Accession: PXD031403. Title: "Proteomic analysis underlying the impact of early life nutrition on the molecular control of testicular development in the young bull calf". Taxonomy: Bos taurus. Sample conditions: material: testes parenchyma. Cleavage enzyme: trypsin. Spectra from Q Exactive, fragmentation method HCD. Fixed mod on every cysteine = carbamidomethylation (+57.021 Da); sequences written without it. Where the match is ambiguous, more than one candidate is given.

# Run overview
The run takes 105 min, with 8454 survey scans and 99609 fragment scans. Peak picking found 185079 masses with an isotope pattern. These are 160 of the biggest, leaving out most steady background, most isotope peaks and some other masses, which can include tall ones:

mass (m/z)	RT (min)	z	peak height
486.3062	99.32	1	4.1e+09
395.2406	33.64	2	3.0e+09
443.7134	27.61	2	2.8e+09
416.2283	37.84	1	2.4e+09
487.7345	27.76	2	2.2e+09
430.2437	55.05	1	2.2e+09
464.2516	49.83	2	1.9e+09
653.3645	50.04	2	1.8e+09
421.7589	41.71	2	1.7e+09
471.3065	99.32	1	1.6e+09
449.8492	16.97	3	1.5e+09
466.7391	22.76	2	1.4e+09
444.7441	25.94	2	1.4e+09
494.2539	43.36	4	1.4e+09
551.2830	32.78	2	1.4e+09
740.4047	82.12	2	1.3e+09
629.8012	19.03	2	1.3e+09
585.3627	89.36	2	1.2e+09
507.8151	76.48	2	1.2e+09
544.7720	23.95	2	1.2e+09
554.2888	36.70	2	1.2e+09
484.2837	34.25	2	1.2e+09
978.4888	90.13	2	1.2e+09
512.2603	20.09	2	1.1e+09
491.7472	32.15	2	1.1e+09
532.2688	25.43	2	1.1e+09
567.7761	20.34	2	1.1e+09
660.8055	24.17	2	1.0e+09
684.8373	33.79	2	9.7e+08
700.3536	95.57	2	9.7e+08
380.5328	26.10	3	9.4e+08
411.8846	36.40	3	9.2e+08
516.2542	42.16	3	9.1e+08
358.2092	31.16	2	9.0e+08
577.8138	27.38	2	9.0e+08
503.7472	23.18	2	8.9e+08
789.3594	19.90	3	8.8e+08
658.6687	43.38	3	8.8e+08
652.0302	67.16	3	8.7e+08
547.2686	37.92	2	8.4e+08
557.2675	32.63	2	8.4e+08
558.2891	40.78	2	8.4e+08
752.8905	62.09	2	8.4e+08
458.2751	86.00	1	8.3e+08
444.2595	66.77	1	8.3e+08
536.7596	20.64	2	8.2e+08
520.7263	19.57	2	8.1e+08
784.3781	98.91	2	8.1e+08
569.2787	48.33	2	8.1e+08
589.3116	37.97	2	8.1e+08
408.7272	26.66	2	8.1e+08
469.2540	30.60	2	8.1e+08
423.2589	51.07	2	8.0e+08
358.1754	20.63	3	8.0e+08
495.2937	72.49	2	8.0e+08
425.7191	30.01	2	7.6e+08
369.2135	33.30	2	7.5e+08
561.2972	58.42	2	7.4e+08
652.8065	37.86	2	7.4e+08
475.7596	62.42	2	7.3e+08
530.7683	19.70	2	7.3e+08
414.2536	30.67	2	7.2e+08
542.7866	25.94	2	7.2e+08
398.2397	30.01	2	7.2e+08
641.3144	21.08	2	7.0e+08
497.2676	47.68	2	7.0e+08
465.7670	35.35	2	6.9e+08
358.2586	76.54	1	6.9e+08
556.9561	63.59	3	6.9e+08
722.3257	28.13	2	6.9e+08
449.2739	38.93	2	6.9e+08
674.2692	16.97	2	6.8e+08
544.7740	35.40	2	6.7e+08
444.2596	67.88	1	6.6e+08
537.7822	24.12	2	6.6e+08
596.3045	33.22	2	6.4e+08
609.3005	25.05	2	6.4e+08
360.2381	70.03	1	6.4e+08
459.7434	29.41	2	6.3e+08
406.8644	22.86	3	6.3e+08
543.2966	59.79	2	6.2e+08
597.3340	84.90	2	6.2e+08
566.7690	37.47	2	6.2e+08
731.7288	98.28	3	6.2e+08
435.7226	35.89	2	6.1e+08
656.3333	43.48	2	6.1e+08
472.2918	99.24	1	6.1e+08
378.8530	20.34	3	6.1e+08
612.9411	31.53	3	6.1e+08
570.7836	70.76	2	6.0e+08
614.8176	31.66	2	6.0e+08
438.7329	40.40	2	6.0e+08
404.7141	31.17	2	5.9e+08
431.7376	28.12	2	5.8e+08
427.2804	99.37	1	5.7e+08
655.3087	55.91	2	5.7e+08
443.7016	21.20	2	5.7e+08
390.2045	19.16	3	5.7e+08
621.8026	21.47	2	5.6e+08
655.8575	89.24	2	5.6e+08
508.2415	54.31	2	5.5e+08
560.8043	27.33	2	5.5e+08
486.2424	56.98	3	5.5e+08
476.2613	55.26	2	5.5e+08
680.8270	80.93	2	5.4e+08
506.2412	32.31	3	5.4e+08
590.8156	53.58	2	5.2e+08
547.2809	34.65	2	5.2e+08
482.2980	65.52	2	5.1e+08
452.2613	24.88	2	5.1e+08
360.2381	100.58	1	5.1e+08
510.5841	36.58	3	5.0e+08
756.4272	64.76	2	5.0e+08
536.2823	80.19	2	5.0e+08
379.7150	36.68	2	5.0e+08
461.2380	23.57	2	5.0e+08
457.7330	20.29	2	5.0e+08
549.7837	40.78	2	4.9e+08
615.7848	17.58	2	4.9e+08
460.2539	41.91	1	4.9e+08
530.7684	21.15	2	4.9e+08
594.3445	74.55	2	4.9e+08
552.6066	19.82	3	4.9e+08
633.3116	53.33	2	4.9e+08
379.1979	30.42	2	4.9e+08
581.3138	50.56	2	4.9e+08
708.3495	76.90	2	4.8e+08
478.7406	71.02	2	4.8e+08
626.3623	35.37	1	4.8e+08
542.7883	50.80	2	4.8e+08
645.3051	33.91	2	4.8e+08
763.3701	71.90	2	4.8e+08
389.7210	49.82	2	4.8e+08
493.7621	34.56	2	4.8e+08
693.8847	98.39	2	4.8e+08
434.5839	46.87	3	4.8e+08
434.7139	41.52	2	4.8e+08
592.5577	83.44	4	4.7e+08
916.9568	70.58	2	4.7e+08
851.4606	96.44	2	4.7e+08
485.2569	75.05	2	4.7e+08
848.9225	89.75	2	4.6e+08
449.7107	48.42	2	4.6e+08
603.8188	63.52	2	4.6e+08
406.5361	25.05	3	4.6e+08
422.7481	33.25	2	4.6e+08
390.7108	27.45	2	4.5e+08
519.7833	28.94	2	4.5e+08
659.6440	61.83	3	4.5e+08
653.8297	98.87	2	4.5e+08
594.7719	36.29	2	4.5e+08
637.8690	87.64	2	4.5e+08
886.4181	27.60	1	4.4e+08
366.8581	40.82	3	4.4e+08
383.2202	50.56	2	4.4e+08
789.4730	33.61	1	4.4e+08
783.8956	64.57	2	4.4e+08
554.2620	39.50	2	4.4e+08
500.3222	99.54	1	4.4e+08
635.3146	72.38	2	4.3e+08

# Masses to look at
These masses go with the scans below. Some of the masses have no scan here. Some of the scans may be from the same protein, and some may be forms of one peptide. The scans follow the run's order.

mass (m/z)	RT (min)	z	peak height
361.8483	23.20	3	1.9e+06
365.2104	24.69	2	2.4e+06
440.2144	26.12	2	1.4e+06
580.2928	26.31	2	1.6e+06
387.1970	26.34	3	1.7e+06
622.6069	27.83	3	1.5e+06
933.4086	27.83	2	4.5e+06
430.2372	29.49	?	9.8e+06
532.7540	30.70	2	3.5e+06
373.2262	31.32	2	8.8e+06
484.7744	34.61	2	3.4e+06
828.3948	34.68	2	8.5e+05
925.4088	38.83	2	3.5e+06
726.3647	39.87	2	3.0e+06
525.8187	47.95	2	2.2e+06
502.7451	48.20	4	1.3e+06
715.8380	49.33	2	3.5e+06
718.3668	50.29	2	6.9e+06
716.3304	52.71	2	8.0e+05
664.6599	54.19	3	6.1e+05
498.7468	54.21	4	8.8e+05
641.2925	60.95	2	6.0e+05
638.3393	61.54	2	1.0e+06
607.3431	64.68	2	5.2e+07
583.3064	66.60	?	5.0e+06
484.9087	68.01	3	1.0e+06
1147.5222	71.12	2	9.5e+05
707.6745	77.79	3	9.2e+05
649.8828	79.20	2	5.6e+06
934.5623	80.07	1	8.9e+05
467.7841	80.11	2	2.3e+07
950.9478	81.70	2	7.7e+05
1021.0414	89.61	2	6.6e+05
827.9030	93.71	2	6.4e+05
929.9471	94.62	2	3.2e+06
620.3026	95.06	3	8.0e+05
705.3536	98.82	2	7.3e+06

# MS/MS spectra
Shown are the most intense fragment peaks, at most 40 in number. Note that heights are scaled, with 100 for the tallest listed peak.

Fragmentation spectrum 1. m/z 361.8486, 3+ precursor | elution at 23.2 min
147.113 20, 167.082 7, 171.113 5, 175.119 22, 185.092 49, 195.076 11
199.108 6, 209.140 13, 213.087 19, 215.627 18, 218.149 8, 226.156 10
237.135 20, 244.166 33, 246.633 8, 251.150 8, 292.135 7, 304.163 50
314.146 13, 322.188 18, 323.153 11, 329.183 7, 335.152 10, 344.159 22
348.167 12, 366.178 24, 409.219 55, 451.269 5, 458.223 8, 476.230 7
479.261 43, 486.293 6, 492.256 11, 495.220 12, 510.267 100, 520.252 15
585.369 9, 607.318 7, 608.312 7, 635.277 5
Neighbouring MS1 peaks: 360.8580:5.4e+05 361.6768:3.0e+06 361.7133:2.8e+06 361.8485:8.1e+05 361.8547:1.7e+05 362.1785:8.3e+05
Identified fragments:
147.113	y1
218.149	y2
251.150	b2
329.183	y3-H2O
348.167	b3-H2O
366.178	b3
458.223	y4-H2O
476.230	y4
495.220	b4
608.312	b5
Suggested sequence: LHDELEEAK (0.99)
From: Eukaryotic translation initiation factor 4 gamma 3 (EIF4G3, A0A3Q1M1I5)

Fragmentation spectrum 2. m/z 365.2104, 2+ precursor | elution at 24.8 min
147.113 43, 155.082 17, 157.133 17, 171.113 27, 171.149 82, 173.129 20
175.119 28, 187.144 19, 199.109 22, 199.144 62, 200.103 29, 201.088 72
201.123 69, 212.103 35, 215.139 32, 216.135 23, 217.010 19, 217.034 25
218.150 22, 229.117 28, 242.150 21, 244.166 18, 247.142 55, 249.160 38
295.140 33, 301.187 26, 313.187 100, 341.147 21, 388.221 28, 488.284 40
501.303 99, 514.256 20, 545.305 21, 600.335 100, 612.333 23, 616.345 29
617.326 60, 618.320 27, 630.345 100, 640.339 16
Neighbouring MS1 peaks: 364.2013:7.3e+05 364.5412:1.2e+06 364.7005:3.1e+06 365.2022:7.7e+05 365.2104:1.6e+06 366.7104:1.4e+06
Identified fragments:
147.113	y1
201.123	a2
229.117	b2
242.150	y5-H2O^2+
244.166	y2
301.187	y3
388.221	y4
501.303	y5
612.333	y6-H2O
630.345	y6
Suggested sequence: VELSGPK (0.99)
From: Septin 9 (SEPTIN9, A0A3Q1MB56)

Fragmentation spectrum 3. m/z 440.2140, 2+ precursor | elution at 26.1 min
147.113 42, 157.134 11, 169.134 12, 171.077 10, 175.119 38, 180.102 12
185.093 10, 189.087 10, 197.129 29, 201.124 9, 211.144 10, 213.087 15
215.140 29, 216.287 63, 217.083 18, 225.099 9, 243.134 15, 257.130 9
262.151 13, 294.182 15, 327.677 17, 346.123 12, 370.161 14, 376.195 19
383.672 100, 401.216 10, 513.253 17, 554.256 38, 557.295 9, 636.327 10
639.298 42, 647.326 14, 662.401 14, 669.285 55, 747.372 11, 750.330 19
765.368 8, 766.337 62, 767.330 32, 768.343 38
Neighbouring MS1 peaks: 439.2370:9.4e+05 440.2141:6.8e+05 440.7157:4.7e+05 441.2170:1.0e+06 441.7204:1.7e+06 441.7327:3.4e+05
Identified fragments:
175.119	y1
211.144	b2
262.151	y2
383.672	y6^2+
554.256	y4
669.285	y5
766.337	y6
Suggested sequence: IPDYESR (0.99)
From: Desmoglein 2 (DSG2, A0AAA9RYG1)

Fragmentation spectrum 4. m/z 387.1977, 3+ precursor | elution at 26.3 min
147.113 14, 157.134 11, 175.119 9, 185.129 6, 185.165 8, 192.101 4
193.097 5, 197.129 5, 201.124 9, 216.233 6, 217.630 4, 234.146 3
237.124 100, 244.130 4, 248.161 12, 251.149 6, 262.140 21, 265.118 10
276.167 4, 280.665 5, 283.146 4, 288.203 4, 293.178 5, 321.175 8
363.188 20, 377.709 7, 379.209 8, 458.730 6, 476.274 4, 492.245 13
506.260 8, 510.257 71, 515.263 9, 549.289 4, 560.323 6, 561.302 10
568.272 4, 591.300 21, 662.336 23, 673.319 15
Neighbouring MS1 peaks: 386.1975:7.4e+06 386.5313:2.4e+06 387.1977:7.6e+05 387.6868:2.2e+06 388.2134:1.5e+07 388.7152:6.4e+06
Identified fragments:
147.113	y1
217.630	y4^2+
234.146	y2
251.149	b2
321.175	y3
379.209	b3
492.245	b4-H2O
510.257	b4
549.289	y5
Suggested sequence: LHQMTDLSSK (0.99)
From: Heat shock 70 kDa protein 12A (HSPA12A, A0AAA9RXG1)

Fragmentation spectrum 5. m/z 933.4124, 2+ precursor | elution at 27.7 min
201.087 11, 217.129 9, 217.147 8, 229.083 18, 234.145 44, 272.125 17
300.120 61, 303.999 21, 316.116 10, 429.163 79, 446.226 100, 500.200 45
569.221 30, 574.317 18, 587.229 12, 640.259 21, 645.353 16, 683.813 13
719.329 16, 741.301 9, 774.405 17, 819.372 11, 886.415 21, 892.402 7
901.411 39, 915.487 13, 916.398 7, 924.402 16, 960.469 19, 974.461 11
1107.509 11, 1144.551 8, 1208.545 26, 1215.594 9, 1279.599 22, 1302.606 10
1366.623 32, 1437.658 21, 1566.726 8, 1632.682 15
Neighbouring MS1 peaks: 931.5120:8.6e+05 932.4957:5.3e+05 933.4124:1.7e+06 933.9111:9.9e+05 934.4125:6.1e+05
Identified fragments:
201.087	a2
229.083	b2
234.145	y2
272.125	a3
300.120	b3
316.116	int(DAE)
429.163	b4
446.226	y4
500.200	b5
569.221	b6-H2O
574.317	y5
587.229	b6
640.259	b7-H2O
645.353	y6
683.813	y13^2+
719.329	y14^2+
741.301	b8-H2O
774.405	y7
819.372	y16^2+
901.411	precursor-CH4SO^2+
924.402	precursor-H2O^2+
960.469	y9
1107.509	y10
1144.551	y11-CH4SO
1208.545	y11
1215.594	y12-CH4SO
1279.599	y12
1366.623	y13
1437.658	y14
1566.726	y15
1632.682	b16
Suggested sequence: [Acetyl]-ADAEASATM[Oxidation]ADEAKPDSK (0.99)
From: Transketolase-like protein 1 (TKTL1, Q2NL26)

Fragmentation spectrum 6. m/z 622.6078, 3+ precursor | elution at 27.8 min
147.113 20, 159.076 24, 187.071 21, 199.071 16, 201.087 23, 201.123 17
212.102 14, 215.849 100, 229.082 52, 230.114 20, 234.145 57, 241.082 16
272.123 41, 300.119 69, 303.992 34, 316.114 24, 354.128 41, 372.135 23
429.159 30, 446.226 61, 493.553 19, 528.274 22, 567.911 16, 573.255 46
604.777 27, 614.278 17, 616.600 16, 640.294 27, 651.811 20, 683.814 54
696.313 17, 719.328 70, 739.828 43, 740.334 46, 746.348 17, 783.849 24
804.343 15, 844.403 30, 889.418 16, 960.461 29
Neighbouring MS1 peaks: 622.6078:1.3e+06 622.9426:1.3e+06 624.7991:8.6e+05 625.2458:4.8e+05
The same neutral mass as scan 5, at another charge and at about the same time. The peaks in common include scan 5's b2, b3, b4, y2, y4, y9, y13^2+ and y14^2+.
Identified fragments:
147.113	y1
159.076	int(AS)
187.071	int(DA)
201.087	a2
212.102	int(ASA-H2O)
229.082	b2
230.114	int(ASA)
234.145	y2
272.123	a3
300.119	b3
316.114	int(DAE)
429.159	b4
446.226	y4
604.777	y11^2+
616.600	precursor-H2O^3+
640.294	y12^2+
651.811	y13-CH4SO^2+
683.814	y13^2+
719.328	y14^2+
783.849	y15^2+
889.418	y8
960.461	y9
Suggested sequence: [Acetyl]-ADAEASATM[Oxidation]ADEAKPDSK (0.99)
From: Transketolase-like protein 1 (TKTL1, Q2NL26)

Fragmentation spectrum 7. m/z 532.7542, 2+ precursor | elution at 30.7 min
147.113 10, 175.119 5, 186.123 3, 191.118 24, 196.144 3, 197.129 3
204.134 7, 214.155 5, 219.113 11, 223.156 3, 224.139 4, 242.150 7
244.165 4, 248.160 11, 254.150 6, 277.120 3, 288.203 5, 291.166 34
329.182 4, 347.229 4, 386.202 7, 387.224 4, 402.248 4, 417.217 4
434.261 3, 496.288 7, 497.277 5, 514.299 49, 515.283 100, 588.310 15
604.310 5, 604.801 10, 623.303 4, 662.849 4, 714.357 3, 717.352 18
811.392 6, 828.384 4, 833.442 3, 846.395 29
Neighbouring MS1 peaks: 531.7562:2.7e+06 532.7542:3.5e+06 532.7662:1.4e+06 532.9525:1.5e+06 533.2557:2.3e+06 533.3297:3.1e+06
Identified fragments:
175.119	y1
191.118	a2
219.113	b2
288.203	y2
402.248	y3
588.310	y5
717.352	y6
828.384	y7-H2O
846.395	y7
Suggested sequence: AFEEGENIR (0.99)
From: Eukaryotic translation initiation factor 4 gamma 3 (EIF4G3, A0A3Q1M1I5)

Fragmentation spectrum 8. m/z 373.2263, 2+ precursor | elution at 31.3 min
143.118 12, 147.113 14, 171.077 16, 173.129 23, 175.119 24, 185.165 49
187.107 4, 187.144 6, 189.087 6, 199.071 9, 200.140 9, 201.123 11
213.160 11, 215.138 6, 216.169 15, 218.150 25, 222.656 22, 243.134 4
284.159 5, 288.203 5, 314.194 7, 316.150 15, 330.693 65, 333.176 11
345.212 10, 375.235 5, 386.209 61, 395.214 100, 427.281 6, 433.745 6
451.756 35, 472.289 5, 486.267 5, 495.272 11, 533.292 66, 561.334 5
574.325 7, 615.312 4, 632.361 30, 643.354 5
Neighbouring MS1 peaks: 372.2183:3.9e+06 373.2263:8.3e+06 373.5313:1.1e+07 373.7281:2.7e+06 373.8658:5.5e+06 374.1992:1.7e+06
Identified fragments:
147.113	y1
185.165	a2
200.140	y2-H2O
201.123	y2-NH3
213.160	b2
218.150	y2
316.150	y3-NH3
333.176	y3
533.292	y5
632.361	y6
Suggested sequence: IVSLDAK (0.98)
From: Bifunctional glutamate/proline--tRNA ligase (EPRS1, A0AAA9TMZ2)

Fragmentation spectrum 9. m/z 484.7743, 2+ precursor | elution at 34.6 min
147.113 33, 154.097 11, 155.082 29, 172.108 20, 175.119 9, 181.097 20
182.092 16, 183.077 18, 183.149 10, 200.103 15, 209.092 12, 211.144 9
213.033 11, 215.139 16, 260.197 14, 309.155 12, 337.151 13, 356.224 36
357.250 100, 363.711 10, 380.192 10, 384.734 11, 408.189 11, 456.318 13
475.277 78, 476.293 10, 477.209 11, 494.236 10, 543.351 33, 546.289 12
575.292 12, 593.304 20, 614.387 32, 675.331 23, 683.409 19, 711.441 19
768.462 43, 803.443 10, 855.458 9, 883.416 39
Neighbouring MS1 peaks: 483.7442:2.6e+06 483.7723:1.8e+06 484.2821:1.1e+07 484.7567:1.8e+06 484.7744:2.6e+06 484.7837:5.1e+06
Identified fragments:
147.113	y1
260.197	y2
683.409	y7
855.458	y9
Suggested sequence: LGDPTGPALK (0.90)
From: Septin 9 (SEPTIN9, A0A3Q1MB56)
Likely interfering peptide: QAGPASVPLK, 2+, precursor 484.28. Ions: b2 200.103, y3 357.250, y4 456.318, y5 543.351, y6 614.387, y7 711.441, y8 768.462

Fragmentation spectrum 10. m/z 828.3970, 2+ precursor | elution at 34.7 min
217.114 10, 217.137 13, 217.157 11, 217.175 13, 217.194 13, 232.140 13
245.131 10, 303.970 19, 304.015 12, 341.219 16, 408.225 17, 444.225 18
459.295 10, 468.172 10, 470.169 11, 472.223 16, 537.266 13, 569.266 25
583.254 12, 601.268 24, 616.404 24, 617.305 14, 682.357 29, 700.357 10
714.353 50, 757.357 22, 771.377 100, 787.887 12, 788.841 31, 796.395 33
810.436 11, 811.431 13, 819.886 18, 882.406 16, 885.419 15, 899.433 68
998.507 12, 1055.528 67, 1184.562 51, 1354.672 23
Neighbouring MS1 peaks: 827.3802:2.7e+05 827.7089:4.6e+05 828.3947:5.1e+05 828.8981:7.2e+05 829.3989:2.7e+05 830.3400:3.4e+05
Identified fragments:
232.140	y2
408.225	b5-CH4SO
444.225	a5
472.223	b5
537.266	b6-CH4SO
583.254	b6-H2O
601.268	b6
617.305	y6
714.353	y7
757.357	b8
771.377	y8
796.395	precursor-CH4SO^2+
819.886	precursor-NH3^2+
882.406	y9-NH3
885.419	b9
899.433	y9
998.507	y10
1055.528	y11
1184.562	y12
1354.672	y14
Suggested sequence: GPM[Oxidation]GLEGVQGPP[Oxidation]GSQGR (0.60); alternatively GP[Oxidation]MGLEGVQGPP[Oxidation]GSQGR (0.15)
From: Collagen type IV alpha 6 chain (COL4A6, F1MJY9), if the peptide is right

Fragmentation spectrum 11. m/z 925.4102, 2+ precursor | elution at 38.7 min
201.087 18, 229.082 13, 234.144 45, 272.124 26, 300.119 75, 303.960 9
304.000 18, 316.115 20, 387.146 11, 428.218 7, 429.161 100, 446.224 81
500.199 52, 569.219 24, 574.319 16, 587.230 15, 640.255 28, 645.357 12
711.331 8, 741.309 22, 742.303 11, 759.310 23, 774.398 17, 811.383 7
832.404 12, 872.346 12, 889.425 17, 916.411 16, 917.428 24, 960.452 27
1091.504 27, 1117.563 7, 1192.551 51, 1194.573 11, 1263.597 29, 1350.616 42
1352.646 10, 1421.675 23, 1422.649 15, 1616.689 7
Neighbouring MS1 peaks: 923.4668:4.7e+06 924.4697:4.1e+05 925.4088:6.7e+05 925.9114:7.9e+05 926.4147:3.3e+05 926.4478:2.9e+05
Compared with scan 6, the neutral mass is about 16.00 Da lighter. The peaks in common include scan 6's b2, b3, b4, y2, y4 and y8. Shifted by that mass, divided by the ion's charge: that scan's y14^2+ to 711.331.
Identified fragments:
201.087	a2
229.082	b2
234.144	y2
272.124	a3
300.119	b3
316.115	int(DAE)
428.218	y4-H2O
429.161	b4
446.224	y4
500.199	b5
569.219	b6-H2O
574.319	y5
587.230	b6
640.255	b7-H2O
645.357	y6
711.331	y14^2+
741.309	b8-H2O
759.310	b8
774.398	y7
872.346	b9-H2O
889.425	y8
916.411	precursor-H2O^2+
1091.504	y10
1192.551	y11
1263.597	y12
1350.616	y13
1616.689	b16
Suggested sequence: [Acetyl]-ADAEASATMADEAKPDSK (0.99)
From: Transketolase-like protein 1 (TKTL1, Q2NL26)

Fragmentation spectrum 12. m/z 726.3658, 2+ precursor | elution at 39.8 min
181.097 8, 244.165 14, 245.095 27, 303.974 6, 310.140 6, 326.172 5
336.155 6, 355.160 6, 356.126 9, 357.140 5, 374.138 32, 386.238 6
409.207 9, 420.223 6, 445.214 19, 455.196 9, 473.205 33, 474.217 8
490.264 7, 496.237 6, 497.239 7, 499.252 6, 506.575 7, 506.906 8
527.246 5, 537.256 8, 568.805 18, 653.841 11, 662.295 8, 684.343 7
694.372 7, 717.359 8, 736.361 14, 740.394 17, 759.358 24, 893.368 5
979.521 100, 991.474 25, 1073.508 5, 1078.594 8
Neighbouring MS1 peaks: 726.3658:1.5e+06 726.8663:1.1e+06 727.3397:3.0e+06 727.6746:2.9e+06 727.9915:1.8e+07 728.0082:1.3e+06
Identified fragments:
181.097	b2-CH4SO
244.165	y2
245.095	b2
310.140	b3-CH4SO
326.172	int(PEV)
355.160	int(PAAD)
356.126	b3-H2O
374.138	b3
386.238	y4
409.207	b4-CH4SO
445.214	a4
455.196	b4-H2O
473.205	b4
490.264	y11^2+
497.239	int(PAADAA)
717.359	precursor-H2O^2+
740.394	y8
979.521	y11
1078.594	y12
Suggested sequence: M[Oxidation]PEVPAAPAADAAPK (0.90)
From: Septin 9 (SEPTIN9, A0A3Q1MB56)

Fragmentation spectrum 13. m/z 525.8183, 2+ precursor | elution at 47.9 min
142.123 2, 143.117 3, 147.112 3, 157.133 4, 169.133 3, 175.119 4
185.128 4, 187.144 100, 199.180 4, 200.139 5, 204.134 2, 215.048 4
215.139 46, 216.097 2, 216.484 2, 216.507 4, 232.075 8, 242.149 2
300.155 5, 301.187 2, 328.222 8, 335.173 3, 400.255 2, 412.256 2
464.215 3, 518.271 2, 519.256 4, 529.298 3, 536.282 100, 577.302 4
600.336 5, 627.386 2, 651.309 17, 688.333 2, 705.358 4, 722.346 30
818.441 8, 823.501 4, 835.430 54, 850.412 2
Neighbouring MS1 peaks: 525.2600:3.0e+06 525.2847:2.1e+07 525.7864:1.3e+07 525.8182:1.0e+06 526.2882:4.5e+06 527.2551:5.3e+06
Identified fragments:
147.112	y1
200.139	a2
400.255	y4
412.256	y8^2+
627.386	y6
823.501	y8
Suggested sequence: NLPVVQPGVK (0.90)
From: Exocyst complex component 7 (EXOC7, A0A3Q1MNT5)
Likely interfering peptide: ACLQIEMGK, 2+, precursor 525.26. Ions: y2 204.134, b2 232.075, y3 335.173, y4 464.215, y5 577.302, y6 705.358, y7 818.441

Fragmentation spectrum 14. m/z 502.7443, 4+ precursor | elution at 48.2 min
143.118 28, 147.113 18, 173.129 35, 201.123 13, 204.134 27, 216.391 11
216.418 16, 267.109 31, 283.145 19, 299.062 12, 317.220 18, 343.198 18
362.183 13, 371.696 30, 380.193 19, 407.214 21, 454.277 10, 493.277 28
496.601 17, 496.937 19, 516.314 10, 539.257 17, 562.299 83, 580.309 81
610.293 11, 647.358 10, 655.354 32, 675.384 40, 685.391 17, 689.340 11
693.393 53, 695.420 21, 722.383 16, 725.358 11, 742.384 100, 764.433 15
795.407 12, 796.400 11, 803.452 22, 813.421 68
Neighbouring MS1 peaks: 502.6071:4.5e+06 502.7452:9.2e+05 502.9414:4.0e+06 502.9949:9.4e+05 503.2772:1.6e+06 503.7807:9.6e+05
Identified fragments:
143.118	a2
147.113	y1
Suggested sequence: GIPSVEDAENWHGKPM[Oxidation]PK (0.50)
From: Transketolase-like protein 1 (TKTL1, Q2NL26), if the peptide is right
Likely interfering peptide: HELLSLASSNHLGK, 3+, precursor 502.61. Ions: y2 204.134, b2 267.109, y3 317.220, b3 380.193, y4 454.277, b4 493.277, b5 580.309, y6 655.354, b6 693.393, y7 742.384, b7 764.433, y8 813.421

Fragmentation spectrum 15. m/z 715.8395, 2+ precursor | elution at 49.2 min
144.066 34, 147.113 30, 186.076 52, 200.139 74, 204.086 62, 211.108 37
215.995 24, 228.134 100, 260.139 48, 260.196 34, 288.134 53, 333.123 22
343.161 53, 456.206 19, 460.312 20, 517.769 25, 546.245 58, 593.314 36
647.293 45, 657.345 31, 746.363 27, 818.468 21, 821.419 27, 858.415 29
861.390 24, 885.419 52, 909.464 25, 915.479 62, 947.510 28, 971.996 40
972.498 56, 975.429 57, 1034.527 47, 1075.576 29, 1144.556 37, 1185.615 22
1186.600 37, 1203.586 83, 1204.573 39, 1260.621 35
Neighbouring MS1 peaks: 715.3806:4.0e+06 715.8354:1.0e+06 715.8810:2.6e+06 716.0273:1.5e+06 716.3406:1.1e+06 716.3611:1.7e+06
Identified fragments:
200.139	a2
211.108	b2-NH3
228.134	b2
343.161	b3
546.245	y4
647.293	y5
746.363	y6
861.390	y7
975.429	y8
Suggested sequence: NIDINDVTPNCR (0.99)
From: 26S proteasome regulatory subunit 8 (PSMC5, P62194)

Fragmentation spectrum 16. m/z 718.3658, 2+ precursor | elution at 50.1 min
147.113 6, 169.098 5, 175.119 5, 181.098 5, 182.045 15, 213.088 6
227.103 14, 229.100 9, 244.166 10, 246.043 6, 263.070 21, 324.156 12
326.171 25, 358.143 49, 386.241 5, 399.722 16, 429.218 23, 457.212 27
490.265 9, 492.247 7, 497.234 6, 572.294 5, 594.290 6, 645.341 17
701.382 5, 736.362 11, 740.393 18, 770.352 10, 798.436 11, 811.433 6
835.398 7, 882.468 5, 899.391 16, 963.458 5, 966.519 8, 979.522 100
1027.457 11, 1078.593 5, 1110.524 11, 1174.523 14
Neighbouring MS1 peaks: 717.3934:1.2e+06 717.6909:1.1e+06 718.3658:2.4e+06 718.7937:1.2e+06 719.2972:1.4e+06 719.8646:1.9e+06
Compared with scan 12, this peptide measures about 16.00 Da lighter. Shared peaks include that scan's y2, y4, y8, y11, y11^2+ and y12. Shifted by that mass: that scan's b2 to 229.100, b3 to 358.143, b4 to 457.212.
Identified fragments:
147.113	y1
169.098	int(PA)
227.103	int(PE)
229.100	b2
244.166	y2
326.171	int(PEV)
358.143	b3
386.241	y4
429.218	a4
457.212	b4
490.265	y11^2+
497.234	int(PAADAA)
740.393	y8
811.433	y9
882.468	y10
979.522	y11
1078.593	y12
Suggested sequence: MPEVPAAPAADAAPK (0.99)
From: Septin 9 (SEPTIN9, A0A3Q1MB56)
Likely interfering peptide: DM[Oxidation]FQETM[Oxidation]EAFR, 2+, precursor 718.79. Ions: y1 175.119, b2 263.070, y6 770.352, y7 899.391, y8 1027.457, y9 1174.523

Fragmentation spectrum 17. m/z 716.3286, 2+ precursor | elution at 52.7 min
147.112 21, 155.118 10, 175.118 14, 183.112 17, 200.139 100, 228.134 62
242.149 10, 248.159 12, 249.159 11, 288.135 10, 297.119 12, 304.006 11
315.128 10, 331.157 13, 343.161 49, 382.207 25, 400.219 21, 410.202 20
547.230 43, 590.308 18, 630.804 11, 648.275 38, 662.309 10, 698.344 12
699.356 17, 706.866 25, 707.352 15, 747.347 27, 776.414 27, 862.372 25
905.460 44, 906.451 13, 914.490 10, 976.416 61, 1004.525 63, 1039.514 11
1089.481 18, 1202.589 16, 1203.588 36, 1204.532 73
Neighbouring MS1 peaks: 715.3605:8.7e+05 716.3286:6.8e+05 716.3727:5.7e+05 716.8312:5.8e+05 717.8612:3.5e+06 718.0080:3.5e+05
Against scan 15, this peptide measures about 0.98 Da heavier. Shared peaks include that scan's b2 and b3. Moved by the same mass: that scan's y4 to 547.230, y5 to 648.275, y6 to 747.347, y7 to 862.372, y8 to 976.416.
Identified fragments:
175.118	y1
200.139	a2
228.134	b2
343.161	b3
547.230	y4
648.275	y5
747.347	y6
862.372	y7
976.416	y8
1204.532	y10
Suggested sequence: NIDINDVTPN[Deamidated]CR (0.85)
From: 26S proteasome regulatory subunit 8 (PSMC5, P62194)

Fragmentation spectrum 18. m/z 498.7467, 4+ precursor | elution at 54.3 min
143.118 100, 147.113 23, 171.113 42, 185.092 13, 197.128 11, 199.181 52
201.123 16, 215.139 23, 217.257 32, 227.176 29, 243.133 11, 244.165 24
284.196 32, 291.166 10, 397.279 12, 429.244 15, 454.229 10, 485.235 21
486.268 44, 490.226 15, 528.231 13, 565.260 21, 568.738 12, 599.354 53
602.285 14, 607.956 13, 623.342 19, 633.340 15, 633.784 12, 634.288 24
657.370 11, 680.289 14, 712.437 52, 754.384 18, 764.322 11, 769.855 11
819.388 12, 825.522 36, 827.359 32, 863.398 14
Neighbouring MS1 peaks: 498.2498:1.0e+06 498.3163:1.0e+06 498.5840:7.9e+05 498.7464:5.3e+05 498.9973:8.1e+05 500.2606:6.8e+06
Identified fragments:
143.118	a2
147.113	y1
171.113	b2
244.165	y2
528.231	int(PSVED)
607.956	y16^3+
657.370	y6
769.855	y13^2+
819.388	y14^2+
Suggested sequence: GIPSVEDAENWHGKPMPK (0.90)
From: Transketolase-like protein 1 (TKTL1, Q2NL26)

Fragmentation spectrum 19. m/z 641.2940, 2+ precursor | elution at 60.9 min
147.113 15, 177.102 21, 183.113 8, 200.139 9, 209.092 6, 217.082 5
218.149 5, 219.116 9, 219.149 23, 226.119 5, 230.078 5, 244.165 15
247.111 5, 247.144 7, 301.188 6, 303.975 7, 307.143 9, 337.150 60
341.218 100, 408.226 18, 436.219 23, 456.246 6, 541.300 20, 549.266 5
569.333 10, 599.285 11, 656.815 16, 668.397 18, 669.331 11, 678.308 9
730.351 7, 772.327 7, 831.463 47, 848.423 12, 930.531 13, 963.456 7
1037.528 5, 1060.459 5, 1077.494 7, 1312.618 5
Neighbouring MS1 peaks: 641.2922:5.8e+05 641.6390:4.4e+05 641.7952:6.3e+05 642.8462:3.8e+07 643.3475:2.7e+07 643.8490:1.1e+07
Identified fragments:
147.113	y1
177.102	a2
307.143	y2
549.266	y4
678.308	y5
848.423	y7
963.456	y8
1060.459	y9-NH3
1077.494	y9
Suggested sequence: GFNDGLEELCK (0.99)
From: Exocyst complex component 7 (EXOC7, A0A3Q1MNT5)

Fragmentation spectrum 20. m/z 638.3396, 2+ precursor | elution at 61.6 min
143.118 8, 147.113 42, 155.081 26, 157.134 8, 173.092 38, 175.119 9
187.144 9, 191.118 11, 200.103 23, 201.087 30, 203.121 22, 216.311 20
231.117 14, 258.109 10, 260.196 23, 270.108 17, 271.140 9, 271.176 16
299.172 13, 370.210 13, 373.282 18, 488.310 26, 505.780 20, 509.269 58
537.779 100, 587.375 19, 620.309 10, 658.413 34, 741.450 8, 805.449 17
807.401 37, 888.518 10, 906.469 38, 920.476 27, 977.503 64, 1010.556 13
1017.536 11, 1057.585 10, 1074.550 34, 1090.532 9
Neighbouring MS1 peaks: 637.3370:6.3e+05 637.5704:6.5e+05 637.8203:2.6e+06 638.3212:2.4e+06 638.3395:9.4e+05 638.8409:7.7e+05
Identified fragments:
175.119	y1
200.103	b3
271.176	y2-NH3
299.172	b4
370.210	b5
807.401	y6
906.469	y7
977.503	y8
Suggested sequence: AGAVAVNEEFLR (0.90)
From: Desmoglein 2 (DSG2, A0AAA9RYG1)

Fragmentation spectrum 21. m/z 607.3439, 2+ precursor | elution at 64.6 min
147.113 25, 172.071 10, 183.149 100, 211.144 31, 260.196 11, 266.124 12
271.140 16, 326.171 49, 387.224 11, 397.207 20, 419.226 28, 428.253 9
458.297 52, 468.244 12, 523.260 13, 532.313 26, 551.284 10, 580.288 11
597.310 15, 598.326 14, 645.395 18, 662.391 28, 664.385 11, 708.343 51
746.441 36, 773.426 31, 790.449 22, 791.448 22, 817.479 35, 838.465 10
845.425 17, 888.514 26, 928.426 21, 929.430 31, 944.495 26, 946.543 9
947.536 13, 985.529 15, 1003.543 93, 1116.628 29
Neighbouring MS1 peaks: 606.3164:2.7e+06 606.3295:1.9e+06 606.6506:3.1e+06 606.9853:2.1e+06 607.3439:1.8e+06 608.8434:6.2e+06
Identified fragments:
147.113	y1
183.149	a2
211.144	b2
326.171	b3
397.207	b4
419.226	y4
428.253	int(IISN)
468.244	b5
532.313	y5
551.284	b6-H2O
645.395	y6
746.441	y7
817.479	y8
888.514	y9
985.529	y10-H2O
1003.543	y10
1116.628	y11
Suggested sequence: PLDAATIISNAK (0.99)
From: Transketolase-like protein 1 (TKTL1, Q2NL26)

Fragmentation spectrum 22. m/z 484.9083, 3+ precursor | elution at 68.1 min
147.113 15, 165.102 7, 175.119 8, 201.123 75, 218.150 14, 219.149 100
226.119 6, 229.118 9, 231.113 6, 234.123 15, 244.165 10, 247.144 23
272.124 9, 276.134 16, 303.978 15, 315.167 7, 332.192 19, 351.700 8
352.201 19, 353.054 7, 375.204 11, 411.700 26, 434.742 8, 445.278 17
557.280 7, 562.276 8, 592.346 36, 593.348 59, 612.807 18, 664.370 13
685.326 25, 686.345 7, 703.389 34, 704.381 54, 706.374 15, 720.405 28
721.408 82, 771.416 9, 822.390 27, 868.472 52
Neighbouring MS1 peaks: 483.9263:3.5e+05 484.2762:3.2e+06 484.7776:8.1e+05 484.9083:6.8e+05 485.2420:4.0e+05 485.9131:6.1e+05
Identified fragments:
175.119	y1
201.123	a2
229.118	b2
352.201	int(TIH)
411.700	y6^2+
562.276	y9^2+
612.807	y10^2+
685.326	y5
822.390	y6
Suggested sequence: DITSTIHFEAYR (0.90)
From: Septin 9 (SEPTIN9, A0A3Q1MB56)
Likely interfering peptide: VFQFLNAK, 2+, precursor 483.77. Ions: y1 147.113, y2 218.150, b2 247.144, y3 332.192, b3 375.204, y4 445.278, y5 592.346, y6 720.405

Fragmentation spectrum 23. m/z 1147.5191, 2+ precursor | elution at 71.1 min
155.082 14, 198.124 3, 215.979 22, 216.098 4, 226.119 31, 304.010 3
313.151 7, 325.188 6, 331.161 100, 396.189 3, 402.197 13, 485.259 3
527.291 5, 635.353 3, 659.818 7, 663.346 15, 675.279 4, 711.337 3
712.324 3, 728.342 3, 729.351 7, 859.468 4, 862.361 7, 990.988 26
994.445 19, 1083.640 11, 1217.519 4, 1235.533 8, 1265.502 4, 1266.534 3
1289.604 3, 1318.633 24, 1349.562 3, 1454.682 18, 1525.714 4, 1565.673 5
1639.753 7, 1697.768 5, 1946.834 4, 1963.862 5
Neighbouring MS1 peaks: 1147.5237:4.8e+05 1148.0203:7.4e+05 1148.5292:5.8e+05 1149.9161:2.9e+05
Identified fragments:
216.098	y3-H2O
226.119	int(APG)
313.151	y4-H2O
331.161	y4
402.197	y5
711.337	b8-H2O
712.324	b8-NH3
729.351	b8
1289.604	b14
1565.673	y17
1946.834	b21-NH3
1963.862	b21
Suggested sequence: ALQSGSANPGSFTAWDSGSAAPGAS (0.60)
From: FAS-associated death domain protein (FADD, Q645M6), if the peptide is right

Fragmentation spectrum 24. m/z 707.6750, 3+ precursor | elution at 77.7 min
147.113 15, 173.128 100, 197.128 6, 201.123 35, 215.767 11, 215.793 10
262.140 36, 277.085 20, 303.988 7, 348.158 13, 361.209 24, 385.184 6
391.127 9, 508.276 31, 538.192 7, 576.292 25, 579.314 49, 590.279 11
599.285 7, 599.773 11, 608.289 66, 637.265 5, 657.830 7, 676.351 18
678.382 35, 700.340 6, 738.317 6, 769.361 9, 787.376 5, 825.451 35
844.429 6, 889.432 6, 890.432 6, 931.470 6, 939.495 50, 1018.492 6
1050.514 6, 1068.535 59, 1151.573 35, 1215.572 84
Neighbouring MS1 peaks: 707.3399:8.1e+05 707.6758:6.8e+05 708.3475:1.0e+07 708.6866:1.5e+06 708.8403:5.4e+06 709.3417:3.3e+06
Identified fragments:
147.113	y1
385.184	b8-H2O^2+
700.340	b7
769.361	b8-H2O
787.376	b8
844.429	y8
931.470	y9
1018.492	y10
Suggested sequence: HTFSGVASVESSSGEAFHVGK via the M+1 peak (0.85)
From: Alpha-2-HS-glycoprotein (AHSG, P12763)
Likely interfering peptide: TVM[Oxidation]ENFVAFVDK, 2+, precursor 708.35. Ions: b2 201.123, y2 262.140, b3 348.158, y3 361.209, y4 508.276, y5 579.314, y6 678.382, b6 738.317, y7 825.451, y8 939.495, y9 1068.535, y10 1215.572

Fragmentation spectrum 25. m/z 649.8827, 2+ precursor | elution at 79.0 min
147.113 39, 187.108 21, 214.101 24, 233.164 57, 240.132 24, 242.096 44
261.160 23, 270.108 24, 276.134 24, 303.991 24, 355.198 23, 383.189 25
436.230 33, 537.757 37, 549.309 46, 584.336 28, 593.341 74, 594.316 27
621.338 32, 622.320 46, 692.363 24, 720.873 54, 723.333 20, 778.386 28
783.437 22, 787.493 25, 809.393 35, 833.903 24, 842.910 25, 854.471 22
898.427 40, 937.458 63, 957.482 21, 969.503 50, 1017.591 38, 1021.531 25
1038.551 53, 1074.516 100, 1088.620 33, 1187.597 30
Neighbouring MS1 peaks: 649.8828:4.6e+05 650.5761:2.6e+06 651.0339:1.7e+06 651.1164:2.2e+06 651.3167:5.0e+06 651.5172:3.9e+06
Identified fragments:
147.113	y1
584.336	y11-H2O^2+
593.341	y11^2+
787.493	y7
1017.591	y9
1088.620	y10
Suggested sequence: LPATESIVEIVK (0.90)
From: Eukaryotic translation initiation factor 4 gamma 3 (EIF4G3, A0A3Q1M1I5)
Likely interfering peptide: QKPDGIFQEDGPVIHQEMIGGFR, 4+, precursor 650.33. Ions: y4 436.230, y7 809.393, y8 937.458, y9 1074.516, y10 1187.597

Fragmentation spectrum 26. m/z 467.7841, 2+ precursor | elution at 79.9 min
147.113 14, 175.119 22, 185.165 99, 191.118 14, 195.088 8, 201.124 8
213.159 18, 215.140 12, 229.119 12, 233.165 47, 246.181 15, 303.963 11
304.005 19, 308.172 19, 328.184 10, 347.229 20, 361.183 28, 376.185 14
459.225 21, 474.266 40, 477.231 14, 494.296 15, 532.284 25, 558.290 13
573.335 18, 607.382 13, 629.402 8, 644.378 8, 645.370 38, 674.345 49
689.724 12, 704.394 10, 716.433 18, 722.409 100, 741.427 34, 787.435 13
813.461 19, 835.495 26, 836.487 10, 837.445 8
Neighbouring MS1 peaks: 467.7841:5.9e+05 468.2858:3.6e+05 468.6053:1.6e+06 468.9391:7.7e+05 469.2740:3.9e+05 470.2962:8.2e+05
Identified fragments:
147.113	y1
185.165	a2
213.159	b2
246.181	y2
328.184	b3
347.229	y3
376.185	int(DLF)
477.231	int(DLFT)
494.296	y4
607.382	y5
704.394	y6-H2O
722.409	y6
835.495	y7
Suggested sequence: VIDLFTVK (0.99)
From: Transketolase-like protein 1 (TKTL1, Q2NL26)

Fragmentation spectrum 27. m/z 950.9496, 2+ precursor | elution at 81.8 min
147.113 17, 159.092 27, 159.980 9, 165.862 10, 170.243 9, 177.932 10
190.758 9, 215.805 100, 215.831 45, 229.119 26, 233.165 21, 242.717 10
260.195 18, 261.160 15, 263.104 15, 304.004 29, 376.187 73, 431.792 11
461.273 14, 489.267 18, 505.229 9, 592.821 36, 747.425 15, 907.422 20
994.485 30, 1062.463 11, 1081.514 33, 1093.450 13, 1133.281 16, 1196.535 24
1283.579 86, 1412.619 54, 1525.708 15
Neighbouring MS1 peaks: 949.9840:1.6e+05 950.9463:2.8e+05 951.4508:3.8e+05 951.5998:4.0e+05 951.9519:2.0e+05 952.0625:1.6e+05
Identified fragments:
147.113	y1
229.119	b2
233.165	int(FL-CO)
260.195	y2
261.160	int(FL)
263.104	int(DF)
376.187	b3
461.273	a4
489.267	b4
505.229	int(DFLE)
747.425	y7
994.485	y9
1081.514	y10
1196.535	y11
1283.579	y12
1412.619	y13
1525.708	y14
Suggested sequence: LDFLESDSSCSSEALLK (0.99)
From: Eukaryotic translation initiation factor 4 gamma 3 (EIF4G3, A0A3Q1M1I5)

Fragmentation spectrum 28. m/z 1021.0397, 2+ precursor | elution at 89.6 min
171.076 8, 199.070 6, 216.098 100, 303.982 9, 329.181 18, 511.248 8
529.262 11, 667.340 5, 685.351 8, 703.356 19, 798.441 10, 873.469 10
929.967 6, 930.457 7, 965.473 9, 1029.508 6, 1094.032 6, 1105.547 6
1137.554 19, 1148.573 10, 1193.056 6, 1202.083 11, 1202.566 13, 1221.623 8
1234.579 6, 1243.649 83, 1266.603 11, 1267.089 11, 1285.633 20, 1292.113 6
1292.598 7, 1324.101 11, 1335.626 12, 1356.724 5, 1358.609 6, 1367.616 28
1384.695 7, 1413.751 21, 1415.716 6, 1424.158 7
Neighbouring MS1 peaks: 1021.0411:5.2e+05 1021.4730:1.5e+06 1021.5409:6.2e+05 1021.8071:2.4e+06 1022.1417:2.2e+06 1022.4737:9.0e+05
Identified fragments:
511.248	b6-H2O
529.262	b6
667.340	b8-H2O
685.351	b8
703.356	y7
798.441	b9
873.469	y9
1243.649	y13
1356.724	y14
1413.751	y15
Suggested sequence: VGISGDVGLP[Oxidation]GSLGLP[Oxidation]GVAGMR (0.30); alternatively VGISGDVGLP[Oxidation]GSLGLPGVAGM[Oxidation]R (0.05)
From: Collagen type IV alpha 6 chain (COL4A6, F1MJY9), if the peptide is right

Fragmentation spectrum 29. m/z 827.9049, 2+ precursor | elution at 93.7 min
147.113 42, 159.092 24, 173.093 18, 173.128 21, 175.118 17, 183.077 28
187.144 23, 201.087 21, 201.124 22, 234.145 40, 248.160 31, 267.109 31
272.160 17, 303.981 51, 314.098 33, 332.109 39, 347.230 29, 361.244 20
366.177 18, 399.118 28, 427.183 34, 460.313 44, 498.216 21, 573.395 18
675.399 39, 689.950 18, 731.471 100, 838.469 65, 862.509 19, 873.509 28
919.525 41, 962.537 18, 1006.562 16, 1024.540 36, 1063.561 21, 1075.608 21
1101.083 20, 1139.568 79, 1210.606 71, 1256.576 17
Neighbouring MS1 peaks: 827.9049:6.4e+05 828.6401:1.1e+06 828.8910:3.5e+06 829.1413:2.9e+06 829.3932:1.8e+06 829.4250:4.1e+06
Identified fragments:
147.113	y1
159.092	imm W
173.128	int(SL-CO)
201.124	int(SL)
248.160	y2
272.160	int(SLA)
314.098	b3-H2O
332.109	b3
361.244	y3
427.183	b4-H2O
460.313	y4
498.216	b5-H2O
675.399	y6
838.469	y7
1024.540	y8
1139.568	y9
1210.606	y10
Suggested sequence: EDSLADWYSQVITK (0.99)
From: Bifunctional glutamate/proline--tRNA ligase (EPRS1, A0AAA9TMZ2)

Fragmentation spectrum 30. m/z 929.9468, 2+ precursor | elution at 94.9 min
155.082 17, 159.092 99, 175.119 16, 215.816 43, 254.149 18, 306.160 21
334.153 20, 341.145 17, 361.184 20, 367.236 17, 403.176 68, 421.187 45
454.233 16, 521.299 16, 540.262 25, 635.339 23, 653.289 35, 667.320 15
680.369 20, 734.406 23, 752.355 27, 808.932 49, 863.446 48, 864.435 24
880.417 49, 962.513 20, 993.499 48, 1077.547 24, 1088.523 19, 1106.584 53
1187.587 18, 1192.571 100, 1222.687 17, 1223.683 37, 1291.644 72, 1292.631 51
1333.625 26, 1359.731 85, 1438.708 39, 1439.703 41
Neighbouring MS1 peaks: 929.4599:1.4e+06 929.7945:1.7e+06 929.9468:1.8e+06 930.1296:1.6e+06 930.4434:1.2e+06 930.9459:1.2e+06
Identified fragments:
159.092	imm W
306.160	int(WF-CO)
334.153	int(WF)
403.176	b3-H2O
421.187	b3
521.299	y5
635.339	y6
667.320	b5
734.406	y7
863.446	y8
962.513	y9
1077.547	y10
1192.571	y11
1291.644	y12
1438.708	y13
1439.703	y13 iso1
Suggested sequence: FSWFVDDVEVNTATTK (0.90)
From: Ig-like domain-containing protein (A0A3Q1M3L6)

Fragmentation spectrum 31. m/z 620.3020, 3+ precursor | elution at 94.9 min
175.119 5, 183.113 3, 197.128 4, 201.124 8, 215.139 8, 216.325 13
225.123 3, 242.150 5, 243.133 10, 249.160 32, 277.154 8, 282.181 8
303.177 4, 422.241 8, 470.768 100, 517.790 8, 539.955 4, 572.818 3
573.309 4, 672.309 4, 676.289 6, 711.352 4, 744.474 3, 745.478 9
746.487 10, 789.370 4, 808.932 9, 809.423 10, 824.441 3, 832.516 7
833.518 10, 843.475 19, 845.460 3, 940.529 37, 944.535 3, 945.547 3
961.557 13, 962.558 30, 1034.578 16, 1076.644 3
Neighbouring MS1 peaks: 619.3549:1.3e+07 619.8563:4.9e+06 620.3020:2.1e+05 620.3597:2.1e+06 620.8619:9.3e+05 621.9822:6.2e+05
Identified fragments:
175.119	y1
303.177	y2
672.309	b6
676.289	y5
789.370	y6
Suggested sequence: GCQLNVVADLIEEDQR (0.90)
From: FAS-associated death domain protein (FADD, Q645M6)

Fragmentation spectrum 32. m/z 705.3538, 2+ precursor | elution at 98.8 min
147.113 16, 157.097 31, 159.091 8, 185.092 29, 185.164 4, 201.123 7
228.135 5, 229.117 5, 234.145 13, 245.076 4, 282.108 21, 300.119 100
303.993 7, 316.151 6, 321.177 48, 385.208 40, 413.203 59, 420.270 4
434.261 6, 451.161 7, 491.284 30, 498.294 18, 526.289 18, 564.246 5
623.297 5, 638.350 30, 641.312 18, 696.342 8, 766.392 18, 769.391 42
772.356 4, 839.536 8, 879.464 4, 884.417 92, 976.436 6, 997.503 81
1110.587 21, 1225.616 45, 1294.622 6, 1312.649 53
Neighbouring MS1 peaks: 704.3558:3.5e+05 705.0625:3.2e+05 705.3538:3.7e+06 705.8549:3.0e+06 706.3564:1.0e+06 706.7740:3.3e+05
Identified fragments:
147.113	y1
157.097	a2
185.092	b2
201.123	int(IS)
229.117	int(DL)
234.145	y2
282.108	b3-H2O
300.119	b3
316.151	int(SDL)
321.177	y3
385.208	a4
413.203	b4
434.261	y4
451.161	int(DMFG)
491.284	y5
498.294	a5
526.289	b5
623.297	b6-H2O
638.350	y6
641.312	b6
696.342	precursor-H2O^2+
769.391	y7
772.356	b7
884.417	y8
976.436	b9
997.503	y9
1110.587	y10
1225.616	y11
1312.649	y12
Suggested sequence: PSDLLDMFGISSK (0.99)
From: Transketolase-like protein 1 (TKTL1, Q2NL26)

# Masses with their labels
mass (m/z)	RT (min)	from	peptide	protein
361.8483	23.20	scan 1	LHDELEEAK	EIF4G3
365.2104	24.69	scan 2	VELSGPK	SEPTIN9
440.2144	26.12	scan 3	IPDYESR	DSG2
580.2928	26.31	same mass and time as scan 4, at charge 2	LHQMTDLSSK	HSPA12A
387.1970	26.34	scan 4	LHQMTDLSSK	HSPA12A
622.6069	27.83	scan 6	[Acetyl]-ADAEASATM[Oxidation]ADEAKPDSK	TKTL1
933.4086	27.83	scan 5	[Acetyl]-ADAEASATM[Oxidation]ADEAKPDSK	TKTL1
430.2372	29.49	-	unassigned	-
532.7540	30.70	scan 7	AFEEGENIR	EIF4G3
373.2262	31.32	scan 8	IVSLDAK	EPRS1
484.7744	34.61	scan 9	LGDPTGPALK	SEPTIN9
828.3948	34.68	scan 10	GPM[Oxidation]GLEGVQGPP[Oxidation]GSQGR (uncertain)	COL4A6, if the peptide is right
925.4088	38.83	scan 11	[Acetyl]-ADAEASATMADEAKPDSK	TKTL1
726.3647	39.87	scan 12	M[Oxidation]PEVPAAPAADAAPK	SEPTIN9
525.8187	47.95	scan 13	NLPVVQPGVK	EXOC7
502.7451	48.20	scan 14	GIPSVEDAENWHGKPM[Oxidation]PK (only a guess)	TKTL1, if the peptide is right
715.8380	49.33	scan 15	NIDINDVTPNCR	PSMC5
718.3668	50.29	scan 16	MPEVPAAPAADAAPK	SEPTIN9
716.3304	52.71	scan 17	NIDINDVTPN[Deamidated]CR	PSMC5
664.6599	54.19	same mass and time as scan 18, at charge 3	GIPSVEDAENWHGKPMPK	TKTL1
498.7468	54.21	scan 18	GIPSVEDAENWHGKPMPK	TKTL1
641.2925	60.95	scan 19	GFNDGLEELCK	EXOC7
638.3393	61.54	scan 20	AGAVAVNEEFLR	DSG2
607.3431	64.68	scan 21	PLDAATIISNAK	TKTL1
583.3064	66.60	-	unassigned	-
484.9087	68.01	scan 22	DITSTIHFEAYR	SEPTIN9
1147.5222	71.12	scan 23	ALQSGSANPGSFTAWDSGSAAPGAS (uncertain)	FADD, if the peptide is right
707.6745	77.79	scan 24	HTFSGVASVESSSGEAFHVGK via the M+1 peak	AHSG
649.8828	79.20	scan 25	LPATESIVEIVK	EIF4G3
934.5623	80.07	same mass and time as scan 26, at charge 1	VIDLFTVK	TKTL1
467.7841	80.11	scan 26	VIDLFTVK	TKTL1
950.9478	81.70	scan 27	LDFLESDSSCSSEALLK	EIF4G3
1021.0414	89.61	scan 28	VGISGDVGLP[Oxidation]GSLGLP[Oxidation]GVAGMR (only a guess)	COL4A6, if the peptide is right
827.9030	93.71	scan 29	EDSLADWYSQVITK	EPRS1
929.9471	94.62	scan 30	FSWFVDDVEVNTATTK	Ig-like domain-containing protein (A0A3Q1M3L6)
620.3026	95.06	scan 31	GCQLNVVADLIEEDQR	FADD
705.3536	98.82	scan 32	PSDLLDMFGISSK	TKTL1

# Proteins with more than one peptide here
- Scans 1, 7, 25 and 27: 4 peptides of Eukaryotic translation initiation factor 4 gamma 3 (EIF4G3, A0A3Q1M1I5). These scans cover residues 677-688, 762-770, 1185-1193 and 1713-1729 of its 1896 residues.
- Scans 2, 9, 12, 16 and 22: 4 peptides of Septin 9 (SEPTIN9, A0A3Q1MB56). These scans cover residues 19-28, 93-99, 171-185 and 549-560 of its 585 residues.
- Scans 3 and 20: 2 peptides of Desmoglein 2 (DSG2, A0AAA9RYG1). These scans cover residues 533-539 and 912-923 of its 1269 residues.
- Scans 5, 6, 11, 18, 21, 26 and 32: 5 peptides of Transketolase-like protein 1 (TKTL1, Q2NL26). These scans cover residues 2-19, 221-238, 505-524 and 572-584 of its 596 residues. Scan 14 may belong here too.
- Scans 8 and 29: 2 peptides of Bifunctional glutamate/proline--tRNA ligase (EPRS1, A0AAA9TMZ2). These scans cover residues 594-600 and 1027-1040 of its 1518 residues.
- Scans 13 and 19: 2 peptides of Exocyst complex component 7 (EXOC7, A0A3Q1MNT5). These scans cover residues 648-657 and 672-682 of its 749 residues.